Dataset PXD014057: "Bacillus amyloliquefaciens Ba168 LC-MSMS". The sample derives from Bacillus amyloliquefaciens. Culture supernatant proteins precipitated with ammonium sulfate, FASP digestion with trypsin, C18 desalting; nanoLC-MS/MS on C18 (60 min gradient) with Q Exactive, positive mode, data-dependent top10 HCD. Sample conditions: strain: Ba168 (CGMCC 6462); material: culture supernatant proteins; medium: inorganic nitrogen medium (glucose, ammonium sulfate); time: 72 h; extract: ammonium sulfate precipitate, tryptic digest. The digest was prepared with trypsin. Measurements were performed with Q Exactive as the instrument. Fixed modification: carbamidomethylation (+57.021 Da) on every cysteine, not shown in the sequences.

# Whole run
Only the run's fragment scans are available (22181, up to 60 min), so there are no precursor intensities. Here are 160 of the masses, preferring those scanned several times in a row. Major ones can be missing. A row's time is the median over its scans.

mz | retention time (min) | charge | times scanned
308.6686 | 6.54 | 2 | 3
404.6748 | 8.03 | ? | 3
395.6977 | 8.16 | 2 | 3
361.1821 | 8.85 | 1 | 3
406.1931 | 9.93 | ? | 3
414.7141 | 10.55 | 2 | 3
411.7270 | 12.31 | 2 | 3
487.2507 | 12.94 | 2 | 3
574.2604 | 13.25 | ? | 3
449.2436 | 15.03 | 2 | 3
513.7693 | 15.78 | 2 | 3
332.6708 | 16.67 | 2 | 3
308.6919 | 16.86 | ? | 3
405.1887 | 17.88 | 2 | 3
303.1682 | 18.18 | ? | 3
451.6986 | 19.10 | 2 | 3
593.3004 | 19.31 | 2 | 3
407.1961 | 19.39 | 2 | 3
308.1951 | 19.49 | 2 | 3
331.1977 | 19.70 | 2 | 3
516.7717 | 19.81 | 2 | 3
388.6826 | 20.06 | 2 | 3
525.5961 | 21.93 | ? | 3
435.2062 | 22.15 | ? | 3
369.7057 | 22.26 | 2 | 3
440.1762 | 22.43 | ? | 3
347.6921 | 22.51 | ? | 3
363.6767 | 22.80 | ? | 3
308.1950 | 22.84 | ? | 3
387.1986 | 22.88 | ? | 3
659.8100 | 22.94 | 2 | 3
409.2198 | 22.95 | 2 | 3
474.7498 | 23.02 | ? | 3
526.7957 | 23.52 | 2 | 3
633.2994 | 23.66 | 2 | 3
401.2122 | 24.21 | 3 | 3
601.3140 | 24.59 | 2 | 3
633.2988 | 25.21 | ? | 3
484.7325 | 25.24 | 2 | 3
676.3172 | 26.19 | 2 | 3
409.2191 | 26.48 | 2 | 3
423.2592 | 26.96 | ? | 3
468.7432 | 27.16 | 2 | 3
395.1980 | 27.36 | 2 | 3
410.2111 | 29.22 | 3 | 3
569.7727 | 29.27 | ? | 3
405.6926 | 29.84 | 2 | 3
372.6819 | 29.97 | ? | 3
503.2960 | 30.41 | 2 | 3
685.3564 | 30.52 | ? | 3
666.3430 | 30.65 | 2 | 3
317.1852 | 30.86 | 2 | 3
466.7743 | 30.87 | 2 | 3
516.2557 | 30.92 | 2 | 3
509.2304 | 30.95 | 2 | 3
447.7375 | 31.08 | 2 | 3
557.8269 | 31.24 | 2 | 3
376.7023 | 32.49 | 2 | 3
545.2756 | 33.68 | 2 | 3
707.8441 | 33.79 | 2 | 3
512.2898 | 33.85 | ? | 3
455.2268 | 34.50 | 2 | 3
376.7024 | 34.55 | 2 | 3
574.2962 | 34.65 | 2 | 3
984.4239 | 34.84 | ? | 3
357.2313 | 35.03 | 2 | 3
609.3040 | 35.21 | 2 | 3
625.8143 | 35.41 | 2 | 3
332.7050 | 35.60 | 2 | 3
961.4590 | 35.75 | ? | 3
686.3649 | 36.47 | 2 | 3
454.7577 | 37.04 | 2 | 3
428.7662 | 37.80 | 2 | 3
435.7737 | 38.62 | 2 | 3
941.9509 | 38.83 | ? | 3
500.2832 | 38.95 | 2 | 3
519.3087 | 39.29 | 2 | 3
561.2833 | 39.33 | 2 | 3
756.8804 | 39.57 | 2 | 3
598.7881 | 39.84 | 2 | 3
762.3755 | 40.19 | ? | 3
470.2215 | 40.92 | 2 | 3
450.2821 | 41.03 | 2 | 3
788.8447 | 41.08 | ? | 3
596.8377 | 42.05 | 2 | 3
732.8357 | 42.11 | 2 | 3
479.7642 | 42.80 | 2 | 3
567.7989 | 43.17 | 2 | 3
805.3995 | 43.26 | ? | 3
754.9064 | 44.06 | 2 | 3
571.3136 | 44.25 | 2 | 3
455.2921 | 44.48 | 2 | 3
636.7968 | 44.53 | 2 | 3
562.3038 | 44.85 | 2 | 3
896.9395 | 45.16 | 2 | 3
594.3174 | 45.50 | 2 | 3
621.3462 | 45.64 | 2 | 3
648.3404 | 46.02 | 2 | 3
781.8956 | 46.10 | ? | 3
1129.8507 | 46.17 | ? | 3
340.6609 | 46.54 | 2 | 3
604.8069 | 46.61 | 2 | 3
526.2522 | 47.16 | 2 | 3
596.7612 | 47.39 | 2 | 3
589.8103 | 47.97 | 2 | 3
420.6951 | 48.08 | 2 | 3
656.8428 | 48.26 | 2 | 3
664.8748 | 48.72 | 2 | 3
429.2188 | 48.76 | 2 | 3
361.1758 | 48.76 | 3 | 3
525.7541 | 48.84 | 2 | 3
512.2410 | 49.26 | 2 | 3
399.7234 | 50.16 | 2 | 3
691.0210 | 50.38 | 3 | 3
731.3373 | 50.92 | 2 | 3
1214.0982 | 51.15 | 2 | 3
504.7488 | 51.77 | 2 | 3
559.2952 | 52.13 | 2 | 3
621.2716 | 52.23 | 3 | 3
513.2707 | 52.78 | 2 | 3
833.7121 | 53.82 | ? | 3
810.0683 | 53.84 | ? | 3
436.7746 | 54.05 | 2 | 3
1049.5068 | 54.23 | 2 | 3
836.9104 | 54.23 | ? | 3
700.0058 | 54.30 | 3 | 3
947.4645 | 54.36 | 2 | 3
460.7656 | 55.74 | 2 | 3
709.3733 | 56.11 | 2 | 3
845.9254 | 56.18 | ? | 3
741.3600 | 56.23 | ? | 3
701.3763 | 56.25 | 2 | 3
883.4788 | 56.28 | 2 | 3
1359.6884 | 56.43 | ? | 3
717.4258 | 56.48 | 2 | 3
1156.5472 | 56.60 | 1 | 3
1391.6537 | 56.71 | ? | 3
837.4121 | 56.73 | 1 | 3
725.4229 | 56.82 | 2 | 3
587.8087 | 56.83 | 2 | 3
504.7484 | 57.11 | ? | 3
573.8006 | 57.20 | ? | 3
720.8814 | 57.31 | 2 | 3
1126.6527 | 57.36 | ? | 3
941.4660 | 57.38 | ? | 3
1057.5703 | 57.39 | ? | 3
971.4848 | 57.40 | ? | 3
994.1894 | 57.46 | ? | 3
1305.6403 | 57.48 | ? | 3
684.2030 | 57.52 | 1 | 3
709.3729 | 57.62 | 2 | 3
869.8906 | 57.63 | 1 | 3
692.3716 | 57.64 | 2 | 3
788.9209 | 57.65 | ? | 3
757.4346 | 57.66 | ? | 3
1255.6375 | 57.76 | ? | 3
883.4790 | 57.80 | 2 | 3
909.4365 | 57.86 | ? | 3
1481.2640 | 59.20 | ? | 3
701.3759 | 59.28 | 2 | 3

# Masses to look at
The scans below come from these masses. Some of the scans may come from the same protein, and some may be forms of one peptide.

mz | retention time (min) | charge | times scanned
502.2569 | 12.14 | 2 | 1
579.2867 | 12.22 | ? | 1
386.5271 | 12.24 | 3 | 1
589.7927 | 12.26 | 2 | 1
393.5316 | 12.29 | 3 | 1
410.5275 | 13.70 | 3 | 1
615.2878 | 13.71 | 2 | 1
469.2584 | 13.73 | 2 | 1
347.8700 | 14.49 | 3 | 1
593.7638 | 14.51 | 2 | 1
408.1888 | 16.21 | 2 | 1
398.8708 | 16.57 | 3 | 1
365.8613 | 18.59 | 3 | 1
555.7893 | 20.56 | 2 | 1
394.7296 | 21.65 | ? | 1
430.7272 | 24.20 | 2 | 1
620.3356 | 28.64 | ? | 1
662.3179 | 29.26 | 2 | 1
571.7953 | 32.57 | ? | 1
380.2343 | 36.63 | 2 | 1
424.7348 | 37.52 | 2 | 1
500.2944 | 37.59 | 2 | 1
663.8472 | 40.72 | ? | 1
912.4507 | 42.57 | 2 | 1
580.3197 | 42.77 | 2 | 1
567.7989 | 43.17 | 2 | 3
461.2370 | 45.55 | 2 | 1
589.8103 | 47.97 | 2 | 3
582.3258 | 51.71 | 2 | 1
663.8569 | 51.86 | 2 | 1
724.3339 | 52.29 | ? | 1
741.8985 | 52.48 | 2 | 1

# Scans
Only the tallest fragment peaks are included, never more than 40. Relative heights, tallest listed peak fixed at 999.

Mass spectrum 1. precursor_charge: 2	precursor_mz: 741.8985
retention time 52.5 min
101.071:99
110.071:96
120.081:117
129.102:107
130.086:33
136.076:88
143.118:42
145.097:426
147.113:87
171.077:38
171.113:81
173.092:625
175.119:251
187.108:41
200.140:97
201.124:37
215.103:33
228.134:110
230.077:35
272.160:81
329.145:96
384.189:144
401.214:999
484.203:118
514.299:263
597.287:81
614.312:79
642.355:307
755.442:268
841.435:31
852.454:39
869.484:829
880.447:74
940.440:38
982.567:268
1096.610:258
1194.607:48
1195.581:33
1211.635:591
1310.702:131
Candidate: TAVDNLNLQIPER
Reliability: 99%
Ions assigned: {"Imm-Q": 101.071, "int AV-CO": 143.118, "a2": 145.097, "int AV": 171.113, "b2": 173.092, "y1": 175.119, "int VD-CO": 187.108, "int NL-CO": 200.140, "int VD": 215.103, "int NL": 228.134, "int DN": 230.077, "b3": 272.160, "int VDN": 329.145, "y3-NH3": 384.189, "y3": 401.214, "b5-NH3": 484.203, "y4": 514.299, "b6-NH3": 597.287, "b6": 614.312, "y5": 642.355, "y6": 755.442, "b8": 841.435, "y7-NH3": 852.454, "y7": 869.484, "y8": 982.567, "y9": 1096.610, "y10-NH3": 1194.607, "y10": 1211.635, "y11": 1310.702}

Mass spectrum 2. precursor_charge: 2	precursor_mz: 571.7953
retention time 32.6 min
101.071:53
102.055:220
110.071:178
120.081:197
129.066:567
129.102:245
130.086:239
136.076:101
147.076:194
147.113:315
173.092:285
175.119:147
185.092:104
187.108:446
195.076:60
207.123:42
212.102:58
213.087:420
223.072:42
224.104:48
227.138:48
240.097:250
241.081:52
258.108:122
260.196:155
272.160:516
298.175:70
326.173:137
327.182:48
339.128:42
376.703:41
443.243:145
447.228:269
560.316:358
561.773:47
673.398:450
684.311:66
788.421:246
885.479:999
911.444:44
Candidate: EQPDIINASR
Reliability: 99%
Ions assigned: {"Imm-Q": 101.071, "a1": 102.055, "y1": 175.119, "int PD-CO": 185.092, "int PD": 213.087, "b2-H2O": 240.097, "b2-NH3": 241.081, "b2": 258.108, "int PDI": 326.173, "y8²⁺": 443.243, "y4": 447.228, "y5": 560.316, "y6": 673.398, "y7": 788.421, "y8": 885.479}

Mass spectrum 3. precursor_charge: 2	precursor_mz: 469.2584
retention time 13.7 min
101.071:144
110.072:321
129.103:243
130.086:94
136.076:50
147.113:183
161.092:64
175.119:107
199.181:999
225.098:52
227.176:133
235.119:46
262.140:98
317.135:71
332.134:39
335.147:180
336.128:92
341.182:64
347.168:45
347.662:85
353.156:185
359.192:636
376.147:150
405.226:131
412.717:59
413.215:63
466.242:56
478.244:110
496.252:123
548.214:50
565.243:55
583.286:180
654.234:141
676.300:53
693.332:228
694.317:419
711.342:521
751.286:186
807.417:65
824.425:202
Candidate: LIQSHPDK
Reliability: 99%
Ions assigned: {"Imm-Q": 101.071, "Imm-H": 110.072, "y1-H2O": 129.103, "y1-NH3": 130.086, "y1": 147.113, "a2": 199.181, "int SH": 225.098, "b2": 227.176, "int HP": 235.119, "y2": 262.140, "int QSH-H2O": 335.147, "y3-H2O": 341.182, "y6-H2O²⁺": 347.168, "y6-NH3²⁺": 347.662, "int QSH": 353.156, "y3": 359.192, "y7²⁺": 412.717, "y7²⁺ M+1": 413.215, "int IQSH": 466.242, "y4-H2O": 478.244, "y4": 496.252, "y5": 583.286, "y6-H2O": 693.332, "y6-NH3": 694.317, "y6": 711.342, "y7": 824.425}

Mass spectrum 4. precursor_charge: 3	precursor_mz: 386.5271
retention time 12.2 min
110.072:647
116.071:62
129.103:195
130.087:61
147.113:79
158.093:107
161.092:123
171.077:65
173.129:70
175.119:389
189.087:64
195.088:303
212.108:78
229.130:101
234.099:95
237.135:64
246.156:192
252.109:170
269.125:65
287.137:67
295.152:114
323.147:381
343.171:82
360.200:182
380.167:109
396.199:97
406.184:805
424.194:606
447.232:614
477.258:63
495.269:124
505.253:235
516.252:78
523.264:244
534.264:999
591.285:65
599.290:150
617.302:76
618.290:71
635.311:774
Candidate: HGGATVTSSNAR
Reliability: 99%
Ions assigned: {"Imm-H": 110.072, "y1-NH3": 158.093, "int TS-CO": 161.092, "int TS-H2O": 171.077, "y1": 175.119, "int TS": 189.087, "b2": 195.088, "y2-NH3": 229.130, "b3-H2O": 234.099, "y2": 246.156, "b3": 252.109, "int GGAT": 287.137, "a4": 295.152, "b4": 323.147, "y3-NH3": 343.171, "y3": 360.200, "a5": 396.199, "b5-H2O": 406.184, "b5": 424.194, "y4": 447.232, "a6": 495.269, "b6-H2O": 505.253, "y5-H2O": 516.252, "b6": 523.264, "y5": 534.264, "y6-H2O": 617.302, "y6-NH3": 618.290, "y6": 635.311}

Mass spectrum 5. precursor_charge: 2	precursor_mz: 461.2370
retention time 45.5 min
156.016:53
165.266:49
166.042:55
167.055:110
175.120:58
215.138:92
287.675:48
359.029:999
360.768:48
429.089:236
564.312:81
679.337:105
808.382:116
Candidate: IEDEFLR
Reliability: 95%
Ions assigned: {"y1": 175.120, "a2": 215.138, "y4": 564.312, "y5": 679.337, "y6": 808.382}

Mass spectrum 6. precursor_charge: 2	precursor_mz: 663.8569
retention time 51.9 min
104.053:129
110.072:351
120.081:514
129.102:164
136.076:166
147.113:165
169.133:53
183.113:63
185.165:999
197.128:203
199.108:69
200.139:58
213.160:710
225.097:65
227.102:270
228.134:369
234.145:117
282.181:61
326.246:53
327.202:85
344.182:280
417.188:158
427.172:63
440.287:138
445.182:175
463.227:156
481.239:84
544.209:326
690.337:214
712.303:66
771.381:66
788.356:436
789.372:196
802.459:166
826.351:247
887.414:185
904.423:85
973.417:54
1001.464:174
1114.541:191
Candidate: LVLNVGYSHPVE
Reliability: 99%
Ions assigned: {"Imm-H": 110.072, "Imm-Y": 136.076, "int PV-CO": 169.133, "a2": 185.165, "int PV": 197.128, "int LN-CO": 200.139, "b2": 213.160, "int SH": 225.097, "int LN": 228.134, "b3": 326.246, "int VLN": 327.202, "y3": 344.182, "b4": 440.287, "int GYSH": 445.182, "y4-H2O": 463.227, "y4": 481.239, "y7": 788.356, "y8": 887.414, "y9": 1001.464, "y10": 1114.541}

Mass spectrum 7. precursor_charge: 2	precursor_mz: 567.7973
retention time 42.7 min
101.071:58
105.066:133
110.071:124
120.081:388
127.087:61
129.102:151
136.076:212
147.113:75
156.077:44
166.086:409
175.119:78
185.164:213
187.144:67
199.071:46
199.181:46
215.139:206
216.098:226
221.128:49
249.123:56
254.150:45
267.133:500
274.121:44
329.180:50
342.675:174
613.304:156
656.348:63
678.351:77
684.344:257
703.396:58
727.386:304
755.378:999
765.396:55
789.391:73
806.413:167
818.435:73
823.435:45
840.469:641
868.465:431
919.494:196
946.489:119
Candidate: SQLQEFVQR
Reliability: 98%
Ions assigned: {"Imm-Q": 101.071, "Imm-F": 120.081, "y1": 175.119, "b2-NH3": 199.071, "b2": 216.098, "b3": 329.180, "y5": 678.351, "y6-NH3": 789.391, "y6": 806.413, "y7": 919.494}

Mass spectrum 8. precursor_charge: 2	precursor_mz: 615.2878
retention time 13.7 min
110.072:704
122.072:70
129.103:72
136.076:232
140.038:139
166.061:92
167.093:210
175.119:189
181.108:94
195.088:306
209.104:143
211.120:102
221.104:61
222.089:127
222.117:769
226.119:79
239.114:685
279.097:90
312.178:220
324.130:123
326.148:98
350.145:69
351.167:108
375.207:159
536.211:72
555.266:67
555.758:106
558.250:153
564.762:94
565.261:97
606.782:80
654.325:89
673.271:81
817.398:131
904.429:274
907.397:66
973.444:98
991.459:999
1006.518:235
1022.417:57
Candidate: THSSYVNEHR
Reliability: 99%
Ions assigned: {"Imm-H": 110.072, "Imm-Y": 136.076, "y1": 175.119, "a2": 211.120, "b2-H2O": 221.104, "b2": 239.114, "y2": 312.178, "b3": 326.148, "y4": 555.266, "y9-H2O²⁺": 555.758, "y9²⁺": 564.762, "y9²⁺ M+1": 565.261, "y5": 654.325, "y6": 817.398, "y7": 904.429, "y8-H2O": 973.444, "y8": 991.459}

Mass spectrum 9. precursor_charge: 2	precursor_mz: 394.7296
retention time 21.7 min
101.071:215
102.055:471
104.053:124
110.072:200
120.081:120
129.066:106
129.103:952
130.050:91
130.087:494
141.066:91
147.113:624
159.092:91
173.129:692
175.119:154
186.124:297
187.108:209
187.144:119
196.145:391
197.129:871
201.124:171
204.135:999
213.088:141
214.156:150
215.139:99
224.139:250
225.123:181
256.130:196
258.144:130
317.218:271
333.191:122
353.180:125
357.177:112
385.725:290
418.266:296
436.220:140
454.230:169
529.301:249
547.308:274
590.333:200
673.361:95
Candidate: QLETLGK
Reliability: 99%
Ions assigned: {"a1": 101.071, "Imm-E": 102.055, "y1-H2O": 129.103, "y1-NH3": 130.087, "y1": 147.113, "y2-H2O": 186.124, "y2-NH3": 187.108, "int TL-CO": 187.144, "int TL-H2O": 197.129, "y4-NH3²⁺": 201.124, "y2": 204.135, "a2": 214.156, "int TL": 215.139, "b2-H2O": 224.139, "b2-NH3": 225.123, "y3": 317.218, "b3-H2O": 353.180, "parent-H2O²⁺": 385.725, "y4": 418.266, "b4-H2O": 454.230, "y5-H2O": 529.301, "y5": 547.308}

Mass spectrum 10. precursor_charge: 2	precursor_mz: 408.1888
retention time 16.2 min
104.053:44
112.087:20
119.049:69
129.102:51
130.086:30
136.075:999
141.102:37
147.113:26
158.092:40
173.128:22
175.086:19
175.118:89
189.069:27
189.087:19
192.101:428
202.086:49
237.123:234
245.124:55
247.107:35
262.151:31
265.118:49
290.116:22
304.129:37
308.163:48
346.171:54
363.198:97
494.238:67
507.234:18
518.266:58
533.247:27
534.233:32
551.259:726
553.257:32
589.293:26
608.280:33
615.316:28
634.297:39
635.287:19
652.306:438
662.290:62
Candidate: YTGMTSR
Reliability: 99%
Ions assigned: {"Imm-M": 104.053, "Imm-R-NH3": 112.087, "Imm-Y": 136.075, "y1-NH3": 158.092, "y1": 175.118, "int GM": 189.069, "int TS": 189.087, "a2": 237.123, "y2-NH3": 245.124, "b2-H2O": 247.107, "y2": 262.151, "b2": 265.118, "int TGM": 290.116, "b3-H2O": 304.129, "y3-NH3": 346.171, "y3": 363.198, "y4": 494.238, "y5-H2O": 533.247, "y5-NH3": 534.233, "y5": 551.259, "y6-H2O": 634.297, "y6": 652.306}

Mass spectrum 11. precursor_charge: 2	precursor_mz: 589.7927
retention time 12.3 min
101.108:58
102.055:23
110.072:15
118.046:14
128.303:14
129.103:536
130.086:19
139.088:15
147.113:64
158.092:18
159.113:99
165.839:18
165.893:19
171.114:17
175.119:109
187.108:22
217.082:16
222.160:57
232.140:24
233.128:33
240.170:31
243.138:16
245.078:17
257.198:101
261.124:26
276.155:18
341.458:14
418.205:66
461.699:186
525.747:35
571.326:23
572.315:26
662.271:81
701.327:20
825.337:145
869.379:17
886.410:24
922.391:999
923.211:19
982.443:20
Candidate: KKPYEDNER
Reliability: 99%
Ions assigned: {"a1": 101.108, "Imm-E": 102.055, "y1-NH3": 158.092, "y1": 175.119, "int ED-CO": 217.082, "int PY-CO": 233.128, "b2-NH3": 240.170, "int ED": 245.078, "b2": 257.198, "int PY": 261.124, "y3": 418.205, "y7²⁺": 461.699, "y8²⁺": 525.747, "y5": 662.271, "y6": 825.337, "y7": 922.391}

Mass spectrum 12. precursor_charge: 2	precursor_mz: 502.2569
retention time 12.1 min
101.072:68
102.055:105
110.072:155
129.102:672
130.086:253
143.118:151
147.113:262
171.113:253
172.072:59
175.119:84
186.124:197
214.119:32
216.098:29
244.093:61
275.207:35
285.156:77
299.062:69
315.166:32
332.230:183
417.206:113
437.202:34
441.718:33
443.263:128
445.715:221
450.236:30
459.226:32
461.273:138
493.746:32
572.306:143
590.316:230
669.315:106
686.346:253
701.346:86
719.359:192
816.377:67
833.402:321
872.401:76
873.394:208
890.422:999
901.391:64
Candidate: LGNEEEGKK
Reliability: 99%
Ions assigned: {"Imm-E": 102.055, "y1-H2O": 129.102, "y1-NH3": 130.086, "a2": 143.118, "y1": 147.113, "b2": 171.113, "int GN": 172.072, "int GK": 186.124, "int NE-CO": 216.098, "int NE": 244.093, "y2": 275.207, "b3": 285.156, "int EGK": 315.166, "y3": 332.230, "y7²⁺": 417.206, "y8-NH3²⁺": 437.202, "y4-H2O": 443.263, "y8²⁺": 445.715, "y4": 461.273, "parent-NH3²⁺": 493.746, "y5-H2O": 572.306, "y5": 590.316, "y6-H2O": 701.346, "y6": 719.359, "y7-NH3": 816.377, "y7": 833.402, "y8-NH3": 873.394, "y8": 890.422}

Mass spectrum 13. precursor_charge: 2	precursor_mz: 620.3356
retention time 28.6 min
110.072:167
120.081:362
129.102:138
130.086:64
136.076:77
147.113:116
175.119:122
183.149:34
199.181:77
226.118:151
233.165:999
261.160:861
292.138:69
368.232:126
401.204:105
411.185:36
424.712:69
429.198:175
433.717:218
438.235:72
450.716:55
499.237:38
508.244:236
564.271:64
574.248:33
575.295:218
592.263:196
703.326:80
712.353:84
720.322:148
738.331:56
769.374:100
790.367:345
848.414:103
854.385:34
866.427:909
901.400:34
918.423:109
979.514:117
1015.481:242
Candidate: LFIPGHHYQK
Reliability: 99%
Ions assigned: {"Imm-H": 110.072, "Imm-F": 120.081, "y1-H2O": 129.102, "y1-NH3": 130.086, "Imm-Y": 136.076, "y1": 147.113, "a2": 233.165, "b2": 261.160, "int PGH": 292.138, "int PGHH": 429.198, "y7²⁺": 433.717, "y3": 438.235, "y4": 575.295, "int PGHHY": 592.263, "y5": 712.353, "int PGHHYQ": 720.322, "y6": 769.374, "y7": 866.427, "y8": 979.514}

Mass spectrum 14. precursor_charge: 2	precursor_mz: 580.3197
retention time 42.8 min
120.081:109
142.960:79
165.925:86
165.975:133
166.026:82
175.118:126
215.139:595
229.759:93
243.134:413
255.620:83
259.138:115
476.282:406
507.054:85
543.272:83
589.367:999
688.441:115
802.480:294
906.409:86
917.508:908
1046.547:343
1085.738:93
Candidate: IEDNVLTVTR
Reliability: 99%
Ions assigned: {"y1": 175.118, "a2": 215.139, "b2": 243.134, "y2-NH3": 259.138, "y4": 476.282, "y5": 589.367, "y6": 688.441, "y7": 802.480, "y8": 917.508, "y9": 1046.547}

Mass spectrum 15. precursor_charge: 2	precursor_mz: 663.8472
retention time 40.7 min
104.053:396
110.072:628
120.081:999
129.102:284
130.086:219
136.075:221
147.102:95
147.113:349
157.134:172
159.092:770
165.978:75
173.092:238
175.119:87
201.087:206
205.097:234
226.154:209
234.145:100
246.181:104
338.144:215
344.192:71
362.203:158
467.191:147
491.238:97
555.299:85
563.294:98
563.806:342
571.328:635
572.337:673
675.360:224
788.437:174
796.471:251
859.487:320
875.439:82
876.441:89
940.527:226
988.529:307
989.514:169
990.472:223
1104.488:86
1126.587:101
Candidate: AEWGSPKPPMVK
Reliability: 99%
Ions assigned: {"Imm-M": 104.053, "y1-H2O": 129.102, "y1-NH3": 130.086, "y1": 147.113, "Imm-W": 159.092, "a2": 173.092, "b2": 201.087, "y2": 246.181, "y10-NH3²⁺": 555.299, "y10²⁺": 563.806, "y5": 571.328, "y7": 796.471, "y9": 940.527}

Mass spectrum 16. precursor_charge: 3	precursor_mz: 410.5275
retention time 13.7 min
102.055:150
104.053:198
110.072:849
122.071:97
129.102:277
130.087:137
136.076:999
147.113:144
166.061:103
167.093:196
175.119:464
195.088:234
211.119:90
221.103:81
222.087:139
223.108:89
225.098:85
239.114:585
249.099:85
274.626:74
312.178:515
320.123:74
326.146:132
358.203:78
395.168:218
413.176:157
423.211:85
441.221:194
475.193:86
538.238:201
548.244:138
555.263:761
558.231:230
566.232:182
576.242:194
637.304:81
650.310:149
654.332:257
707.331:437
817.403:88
Same neutral mass as scan 8, in a different charge state and at about the same time. The peaks in common include that scan's b2, b3, y1, y2, y4, y5 and y6.
Candidate: THSSYVNEHR
Reliability: 99%
Ions assigned: {"Imm-E": 102.055, "Imm-H": 110.072, "Imm-Y": 136.076, "y1": 175.119, "a2": 211.119, "b2-H2O": 221.103, "int HS": 225.098, "b2": 239.114, "y2": 312.178, "b3": 326.146, "b4-H2O": 395.168, "b4": 413.176, "y3-H2O": 423.211, "y3": 441.221, "int HSSY": 475.193, "y4-NH3": 538.238, "a5": 548.244, "y4": 555.263, "b5-H2O": 558.231, "b5": 576.242, "y5-NH3": 637.304, "y5": 654.332, "y6": 817.403}

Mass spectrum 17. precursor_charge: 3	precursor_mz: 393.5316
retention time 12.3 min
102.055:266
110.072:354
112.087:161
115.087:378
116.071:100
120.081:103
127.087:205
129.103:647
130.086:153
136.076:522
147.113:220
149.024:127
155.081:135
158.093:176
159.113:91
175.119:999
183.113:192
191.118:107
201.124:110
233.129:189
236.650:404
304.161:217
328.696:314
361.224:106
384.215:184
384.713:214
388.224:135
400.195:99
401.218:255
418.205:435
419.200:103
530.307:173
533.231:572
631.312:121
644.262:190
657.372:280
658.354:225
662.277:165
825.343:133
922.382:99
Same neutral mass as scan 11, at another charge and at about the same time. Shared peaks include that scan's y1, y3, y5, y6 and y7.
Candidate: KKPYEDNER
Reliability: 99%
Ions assigned: {"Imm-E": 102.055, "Imm-R-NH3": 112.087, "b2²⁺": 129.103, "Imm-Y": 136.076, "y1-NH3": 158.093, "y1": 175.119, "y2": 304.161, "y3-H2O": 400.195, "y3": 418.205, "y4": 533.231, "y5-H2O": 644.262, "y5": 662.277, "y6": 825.343, "y7": 922.382}

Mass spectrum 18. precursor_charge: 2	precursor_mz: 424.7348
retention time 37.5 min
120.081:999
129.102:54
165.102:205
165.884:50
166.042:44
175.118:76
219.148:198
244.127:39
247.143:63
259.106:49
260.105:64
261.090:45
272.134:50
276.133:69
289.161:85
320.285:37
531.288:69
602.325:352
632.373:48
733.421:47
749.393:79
Candidate: VFALENR
Reliability: 99%
Ions assigned: {"Imm-F": 120.081, "y1": 175.118, "a2": 219.148, "b2": 247.143, "y2-NH3": 272.134, "y2": 289.161, "y4": 531.288, "y5": 602.325, "y6": 749.393}

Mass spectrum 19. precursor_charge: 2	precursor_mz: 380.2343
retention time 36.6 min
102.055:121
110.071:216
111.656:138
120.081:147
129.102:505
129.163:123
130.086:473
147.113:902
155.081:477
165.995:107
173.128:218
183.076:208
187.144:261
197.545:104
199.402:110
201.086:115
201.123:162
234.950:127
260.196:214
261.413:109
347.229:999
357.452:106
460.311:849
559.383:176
Candidate: EAVISLK
Reliability: 95%
Ions assigned: {"a1": 102.055, "y1-H2O": 129.102, "y1-NH3": 130.086, "y1": 147.113, "int IS-CO": 173.128, "b2-H2O": 183.076, "b2": 201.086, "int IS": 201.123, "y2": 260.196, "y3": 347.229, "y4": 460.311, "y5": 559.383}

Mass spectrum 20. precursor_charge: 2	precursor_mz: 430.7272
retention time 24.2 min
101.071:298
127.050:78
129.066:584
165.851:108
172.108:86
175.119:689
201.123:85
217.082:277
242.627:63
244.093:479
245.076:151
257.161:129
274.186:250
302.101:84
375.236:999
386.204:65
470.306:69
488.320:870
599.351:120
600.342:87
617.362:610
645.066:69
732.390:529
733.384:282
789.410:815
Candidate: AGDELTVR
Reliability: 99%
Ions assigned: {"a2": 101.071, "b2": 129.066, "y1": 175.119, "int TV": 201.123, "int DE-CO": 217.082, "b3": 244.093, "int DE": 245.076, "y2-NH3": 257.161, "y2": 274.186, "int GDE": 302.101, "y3": 375.236, "y7-H2O²⁺": 386.204, "y4-H2O": 470.306, "y4": 488.320, "y5-H2O": 599.351, "y5": 617.362, "y6": 732.390, "y7": 789.410}

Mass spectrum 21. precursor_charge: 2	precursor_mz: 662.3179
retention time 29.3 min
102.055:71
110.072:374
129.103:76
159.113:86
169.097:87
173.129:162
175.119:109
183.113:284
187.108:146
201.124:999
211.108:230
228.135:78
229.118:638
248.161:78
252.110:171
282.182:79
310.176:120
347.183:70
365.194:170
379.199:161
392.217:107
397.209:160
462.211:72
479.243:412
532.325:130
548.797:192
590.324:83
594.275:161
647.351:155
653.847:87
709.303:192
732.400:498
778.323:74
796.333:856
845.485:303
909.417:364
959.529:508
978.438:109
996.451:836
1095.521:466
Candidate: EVVSLSDDSGSTK
Reliability: 99%
Ions assigned: {"a1": 102.055, "y1-H2O": 129.103, "int VS-CO": 159.113, "int VS-H2O": 169.097, "int VS": 187.108, "a2": 201.124, "b2-H2O": 211.108, "b2": 229.118, "y2": 248.161, "b3-H2O": 310.176, "y4": 392.217, "b4-H2O": 397.209, "y5": 479.243, "y6": 594.275, "y7": 709.303, "y8-H2O": 778.323, "y8": 796.333, "y9": 909.417, "y10-H2O": 978.438, "y10": 996.451, "y11": 1095.521}

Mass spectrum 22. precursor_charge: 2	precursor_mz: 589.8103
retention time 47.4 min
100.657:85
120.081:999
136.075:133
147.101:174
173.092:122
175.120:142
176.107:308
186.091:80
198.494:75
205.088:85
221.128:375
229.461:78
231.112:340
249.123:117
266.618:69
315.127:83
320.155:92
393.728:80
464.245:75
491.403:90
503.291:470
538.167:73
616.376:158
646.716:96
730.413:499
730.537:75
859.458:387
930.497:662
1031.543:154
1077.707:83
Candidate: FTAENISQLR
Reliability: 99%
Ions assigned: {"Imm-F": 120.081, "int TA": 173.092, "y1": 175.120, "a2": 221.128, "b2-H2O": 231.112, "b2": 249.123, "int AEN": 315.127, "b3": 320.155, "y4": 503.291, "y5": 616.376, "y6": 730.413, "y7": 859.458, "y8": 930.497, "y9": 1031.543}

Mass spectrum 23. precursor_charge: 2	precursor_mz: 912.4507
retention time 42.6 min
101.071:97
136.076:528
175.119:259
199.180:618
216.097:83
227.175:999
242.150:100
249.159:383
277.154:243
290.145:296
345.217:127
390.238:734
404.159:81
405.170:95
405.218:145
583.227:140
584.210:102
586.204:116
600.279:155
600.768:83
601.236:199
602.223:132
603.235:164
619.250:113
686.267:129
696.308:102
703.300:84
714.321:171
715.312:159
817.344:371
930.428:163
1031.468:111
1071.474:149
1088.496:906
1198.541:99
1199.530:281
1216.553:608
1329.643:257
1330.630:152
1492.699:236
Candidate: unidentified

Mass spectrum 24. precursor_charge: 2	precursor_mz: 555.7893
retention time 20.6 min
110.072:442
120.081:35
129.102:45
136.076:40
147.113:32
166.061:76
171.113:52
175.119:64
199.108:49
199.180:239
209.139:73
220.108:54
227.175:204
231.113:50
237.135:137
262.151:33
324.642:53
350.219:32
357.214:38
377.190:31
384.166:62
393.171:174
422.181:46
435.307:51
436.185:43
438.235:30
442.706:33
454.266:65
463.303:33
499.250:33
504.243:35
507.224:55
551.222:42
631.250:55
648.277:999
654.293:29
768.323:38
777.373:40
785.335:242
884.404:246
Candidate: IIVHPECSR
Reliability: 99%
Ions assigned: {"Imm-H": 110.072, "y1": 175.119, "a2": 199.180, "int VH-CO": 209.139, "b2": 227.175, "int VH": 237.135, "y2": 262.151, "y5²⁺": 324.642, "int IVH": 350.219, "y6-H2O²⁺": 384.166, "y6²⁺": 393.171, "y3": 422.181, "a4": 435.307, "y7²⁺": 442.706, "b4": 463.303, "y8²⁺": 499.250, "y4": 551.222, "y5-NH3": 631.250, "y5": 648.277, "y6": 785.335, "y7": 884.404}

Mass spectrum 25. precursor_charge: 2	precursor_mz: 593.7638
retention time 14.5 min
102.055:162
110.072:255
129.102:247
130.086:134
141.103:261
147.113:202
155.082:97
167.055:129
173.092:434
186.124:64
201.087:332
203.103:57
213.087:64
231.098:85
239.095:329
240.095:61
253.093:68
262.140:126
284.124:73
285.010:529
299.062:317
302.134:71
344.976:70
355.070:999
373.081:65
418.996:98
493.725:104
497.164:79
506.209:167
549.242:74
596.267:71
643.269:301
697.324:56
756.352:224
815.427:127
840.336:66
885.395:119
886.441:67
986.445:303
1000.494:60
Candidate: AETQ[Deamidated]LHDEDK
Reliability: 99%
Ions assigned: {"Imm-E": 102.055, "Imm-H": 110.072, "y1-H2O": 129.102, "y1-NH3": 130.086, "y1": 147.113, "a2": 173.092, "b2": 201.087, "int ET-CO": 203.103, "int ET-H2O": 213.087, "int ET": 231.098, "int HD": 253.093, "y2": 262.140, "b3-H2O": 284.124, "b3": 302.134, "y8²⁺": 493.725, "int HDED": 497.164, "y4": 506.209, "y9-H2O²⁺": 549.242, "y5": 643.269, "y6": 756.352, "y7": 885.395, "y8": 986.445}

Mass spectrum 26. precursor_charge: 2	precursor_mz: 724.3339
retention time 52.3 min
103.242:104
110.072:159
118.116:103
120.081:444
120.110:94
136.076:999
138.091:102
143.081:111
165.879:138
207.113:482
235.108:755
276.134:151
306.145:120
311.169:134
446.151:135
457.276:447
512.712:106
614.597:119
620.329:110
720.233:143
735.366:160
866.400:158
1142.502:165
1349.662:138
Candidate: YAAEFMDYPAAAK
Reliability: 99%
Ions assigned: {"Imm-F": 120.081, "Imm-Y": 136.076, "int AA": 143.081, "a2": 207.113, "b2": 235.108, "b3": 306.145, "int PAAA": 311.169, "y5": 457.276, "y6": 620.329, "y7": 735.366, "y8": 866.400, "y10": 1142.502}

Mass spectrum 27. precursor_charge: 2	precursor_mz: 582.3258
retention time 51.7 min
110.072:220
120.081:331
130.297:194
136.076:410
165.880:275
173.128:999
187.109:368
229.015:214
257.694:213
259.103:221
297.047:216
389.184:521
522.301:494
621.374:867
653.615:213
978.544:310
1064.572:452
Candidate: VSDQLVYLAR
Reliability: 90%
Ions assigned: {"Imm-Y": 136.076, "b2": 187.109, "y4": 522.301, "y5": 621.374, "y9": 1064.572}

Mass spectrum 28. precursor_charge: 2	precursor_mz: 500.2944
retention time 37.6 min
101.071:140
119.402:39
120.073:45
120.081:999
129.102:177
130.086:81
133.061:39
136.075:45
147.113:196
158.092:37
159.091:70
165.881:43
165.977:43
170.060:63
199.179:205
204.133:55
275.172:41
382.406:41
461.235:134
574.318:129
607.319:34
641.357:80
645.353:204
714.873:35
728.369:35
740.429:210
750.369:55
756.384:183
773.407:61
Candidate: ILQALGEAGK
Reliability: 99%
Ions assigned: {"Imm-Q": 101.071, "y1-H2O": 129.102, "y1-NH3": 130.086, "y1": 147.113, "a2": 199.179, "y2": 204.133, "y3": 275.172, "y5": 461.235, "y6": 574.318, "y7": 645.353, "y8-NH3": 756.384, "y8": 773.407}

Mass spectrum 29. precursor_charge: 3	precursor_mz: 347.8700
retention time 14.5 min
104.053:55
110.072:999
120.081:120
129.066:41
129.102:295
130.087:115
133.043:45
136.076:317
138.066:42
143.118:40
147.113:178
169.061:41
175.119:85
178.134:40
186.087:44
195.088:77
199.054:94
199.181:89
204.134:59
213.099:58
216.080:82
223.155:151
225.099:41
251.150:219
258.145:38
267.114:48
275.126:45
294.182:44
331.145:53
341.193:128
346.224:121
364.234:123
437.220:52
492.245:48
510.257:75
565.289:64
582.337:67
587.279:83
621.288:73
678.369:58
Candidate: HLILSHHGK
Reliability: 99%
Ions assigned: {"Imm-H": 110.072, "y1-H2O": 129.102, "y1-NH3": 130.087, "y1": 147.113, "int HG": 195.088, "y2": 204.134, "a2": 223.155, "int SH": 225.099, "b2": 251.150, "int HH": 275.126, "y3": 341.193, "b3-H2O": 346.224, "b3": 364.234, "y5": 565.289, "y6": 678.369}

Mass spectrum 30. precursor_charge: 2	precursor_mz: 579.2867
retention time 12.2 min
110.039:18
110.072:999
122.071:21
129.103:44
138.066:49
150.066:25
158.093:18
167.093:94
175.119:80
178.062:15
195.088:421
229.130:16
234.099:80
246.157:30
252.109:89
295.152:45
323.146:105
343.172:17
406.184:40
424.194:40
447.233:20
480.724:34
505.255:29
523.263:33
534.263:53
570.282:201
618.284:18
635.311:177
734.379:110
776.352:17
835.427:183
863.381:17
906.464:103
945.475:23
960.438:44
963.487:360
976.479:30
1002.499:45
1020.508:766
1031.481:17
Same neutral mass as scan 4, at another charge and at about the same time. The peaks in common include that scan's b4, b5, b6, y1, y2, y4, y5 and y6.
Candidate: HGGATVTSSNAR
Reliability: 99%
Ions assigned: {"Imm-H": 110.072, "y1-NH3": 158.093, "a2": 167.093, "y1": 175.119, "b2": 195.088, "y2-NH3": 229.130, "b3-H2O": 234.099, "y2": 246.157, "b3": 252.109, "a4": 295.152, "b4": 323.146, "y3-NH3": 343.172, "b5-H2O": 406.184, "b5": 424.194, "y4": 447.233, "b6-H2O": 505.255, "b6": 523.263, "y5": 534.263, "parent-H2O²⁺": 570.282, "y6-NH3": 618.284, "y6": 635.311, "y7": 734.379, "y8": 835.427, "y9": 906.464, "y10-H2O": 945.475, "y10": 963.487, "y11-H2O": 1002.499, "y11": 1020.508}

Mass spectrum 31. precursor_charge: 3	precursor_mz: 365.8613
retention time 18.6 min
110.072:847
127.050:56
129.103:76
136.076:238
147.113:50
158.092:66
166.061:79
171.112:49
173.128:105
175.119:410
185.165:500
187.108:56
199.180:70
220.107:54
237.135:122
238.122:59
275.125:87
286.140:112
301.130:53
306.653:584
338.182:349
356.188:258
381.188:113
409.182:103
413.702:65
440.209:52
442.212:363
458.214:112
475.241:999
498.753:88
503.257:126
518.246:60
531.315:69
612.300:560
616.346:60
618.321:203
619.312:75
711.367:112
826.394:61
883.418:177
Candidate: VIGDVHHYR
Reliability: 99%
Ions assigned: {"Imm-H": 110.072, "Imm-Y": 136.076, "y1-NH3": 158.092, "int IG": 171.112, "y1": 175.119, "a2": 185.165, "int VH": 237.135, "y3²⁺": 238.122, "int HH": 275.125, "int IGD": 286.140, "int HY": 301.130, "y4²⁺": 306.653, "y2": 338.182, "y5²⁺": 356.188, "int GDVH": 409.182, "y6²⁺": 413.702, "y7²⁺": 442.212, "y3-NH3": 458.214, "y3": 475.241, "y8²⁺": 498.753, "y4": 612.300, "y5": 711.367, "y6": 826.394, "y7": 883.418}

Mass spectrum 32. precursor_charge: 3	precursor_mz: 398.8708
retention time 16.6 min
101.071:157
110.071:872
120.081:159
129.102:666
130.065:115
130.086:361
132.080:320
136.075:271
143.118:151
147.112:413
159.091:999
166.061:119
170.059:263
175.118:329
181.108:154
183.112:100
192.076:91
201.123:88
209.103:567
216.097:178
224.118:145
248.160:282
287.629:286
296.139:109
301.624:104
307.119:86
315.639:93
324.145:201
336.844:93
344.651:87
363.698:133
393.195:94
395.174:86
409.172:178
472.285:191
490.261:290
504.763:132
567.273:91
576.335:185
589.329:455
Candidate: WHASHSQITK
Reliability: 99%
Ions assigned: {"Imm-Q": 101.071, "Imm-H": 110.071, "y1-H2O": 129.102, "y1-NH3": 130.086, "y1": 147.112, "Imm-W": 159.091, "int HA-CO": 181.108, "int HA": 209.103, "int SQ": 216.097, "y2": 248.160, "b2": 324.145, "y9³⁺": 336.844, "b6-H2O²⁺": 344.651, "parent-NH3³⁺": 393.195, "b7-NH3²⁺": 409.172, "y9²⁺": 504.763, "y5": 576.335}

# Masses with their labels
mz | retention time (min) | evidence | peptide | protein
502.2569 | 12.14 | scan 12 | LGNEEEGKK | Tetratricopeptide repeat protein (A0AAP3YBV7)
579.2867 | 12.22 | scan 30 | HGGATVTSSNAR | nadA
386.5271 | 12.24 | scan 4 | HGGATVTSSNAR | nadA
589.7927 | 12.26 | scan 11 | KKPYEDNER | rncS
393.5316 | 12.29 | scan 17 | KKPYEDNER | rncS
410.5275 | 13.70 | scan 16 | THSSYVNEHR | rncS
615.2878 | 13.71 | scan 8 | THSSYVNEHR | rncS
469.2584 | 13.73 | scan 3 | LIQSHPDK | nadA
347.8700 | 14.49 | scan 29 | HLILSHHGK | yhaM
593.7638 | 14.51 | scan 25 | AETQ[Deamidated]LHDEDK | Tetratricopeptide repeat protein (A0AAP3YBV7)
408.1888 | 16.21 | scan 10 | YTGMTSR | rplW
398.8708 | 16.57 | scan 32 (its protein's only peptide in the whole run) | WHASHSQITK | ytxJ (rests on one peptide)
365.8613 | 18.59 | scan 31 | VIGDVHHYR | yhaM
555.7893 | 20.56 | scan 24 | IIVHPECSR | nadA
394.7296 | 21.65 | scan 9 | QLETLGK | ffh
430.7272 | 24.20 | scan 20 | AGDELTVR | rqcP
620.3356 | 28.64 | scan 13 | LFIPGHHYQK | nadA
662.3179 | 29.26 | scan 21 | EVVSLSDDSGSTK | nadA
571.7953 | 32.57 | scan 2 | EQPDIINASR | ffh
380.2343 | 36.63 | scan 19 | EAVISLK | Sodium ABC transporter ATP-binding protein (A0AAP7NA94)
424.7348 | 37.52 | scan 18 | VFALENR | yhaM
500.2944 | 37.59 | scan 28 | ILQALGEAGK | polX
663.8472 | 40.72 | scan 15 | AEWGSPKPPMVK | yhaM
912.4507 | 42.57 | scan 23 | not assigned | -
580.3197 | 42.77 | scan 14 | IEDNVLTVTR | rplF
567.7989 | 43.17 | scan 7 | SQLQEFVQR | rncS
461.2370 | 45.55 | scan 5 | IEDEFLR | Tetratricopeptide repeat protein (A0AAP3YBV7)
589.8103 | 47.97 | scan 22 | FTAENISQLR | nadA
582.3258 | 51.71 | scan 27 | VSDQLVYLAR | Sodium ABC transporter ATP-binding protein (A0AAP7NA94)
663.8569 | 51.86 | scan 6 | LVLNVGYSHPVE | rplF
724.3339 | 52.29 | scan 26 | YAAEFMDYPAAAK | yhaM
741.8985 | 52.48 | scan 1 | TAVDNLNLQIPER | Sodium ABC transporter ATP-binding protein (A0AAP7NA94)

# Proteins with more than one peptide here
- Scans 1, 19 and 27: 3 peptides of Sodium ABC transporter ATP-binding protein (BKP66_04700, A0AAP7NA94). These scans cover residues 15-27, 88-97 and 170-176 of its 298 residues.
- Scans 2 and 9: 2 peptides of Signal recognition particle protein (ffh, A0AAP7NAG6). These scans cover residues 148-154 and 389-398 of its 446 residues.
- Scans 3, 4, 13, 21, 22, 24 and 30: 6 peptides of Quinolinate synthase (nadA, A0AAP3YD39). These scans cover residues 41-50, 155-166, 235-244, 252-273 and 300-307 of its 367 residues.
- Scans 5, 12 and 25: 3 peptides of Tetratricopeptide repeat protein (PV946_01255, A0AAP3YBV7). These scans cover residues 27-36, 285-293 and 417-423 of its 423 residues.
- Scans 6 and 14: 2 peptides of Large ribosomal subunit protein uL6 (rplF, A0A9Q3LIG3). These scans cover residues 46-55 and 104-115 of its 179 residues.
- Scans 7, 8, 11, 16 and 17: 3 peptides of Ribonuclease 3 (rncS, A0AAP3YGC3). These scans cover residues 42-60 and 178-186 of its 249 residues.
- Scans 15, 18, 26, 29 and 31: 5 peptides of 3'-5' exoribonuclease YhaM (yhaM, A0A9Q3LEY2). These scans cover residues 69-77, 139-151, 245-265 and 299-305 of its 314 residues.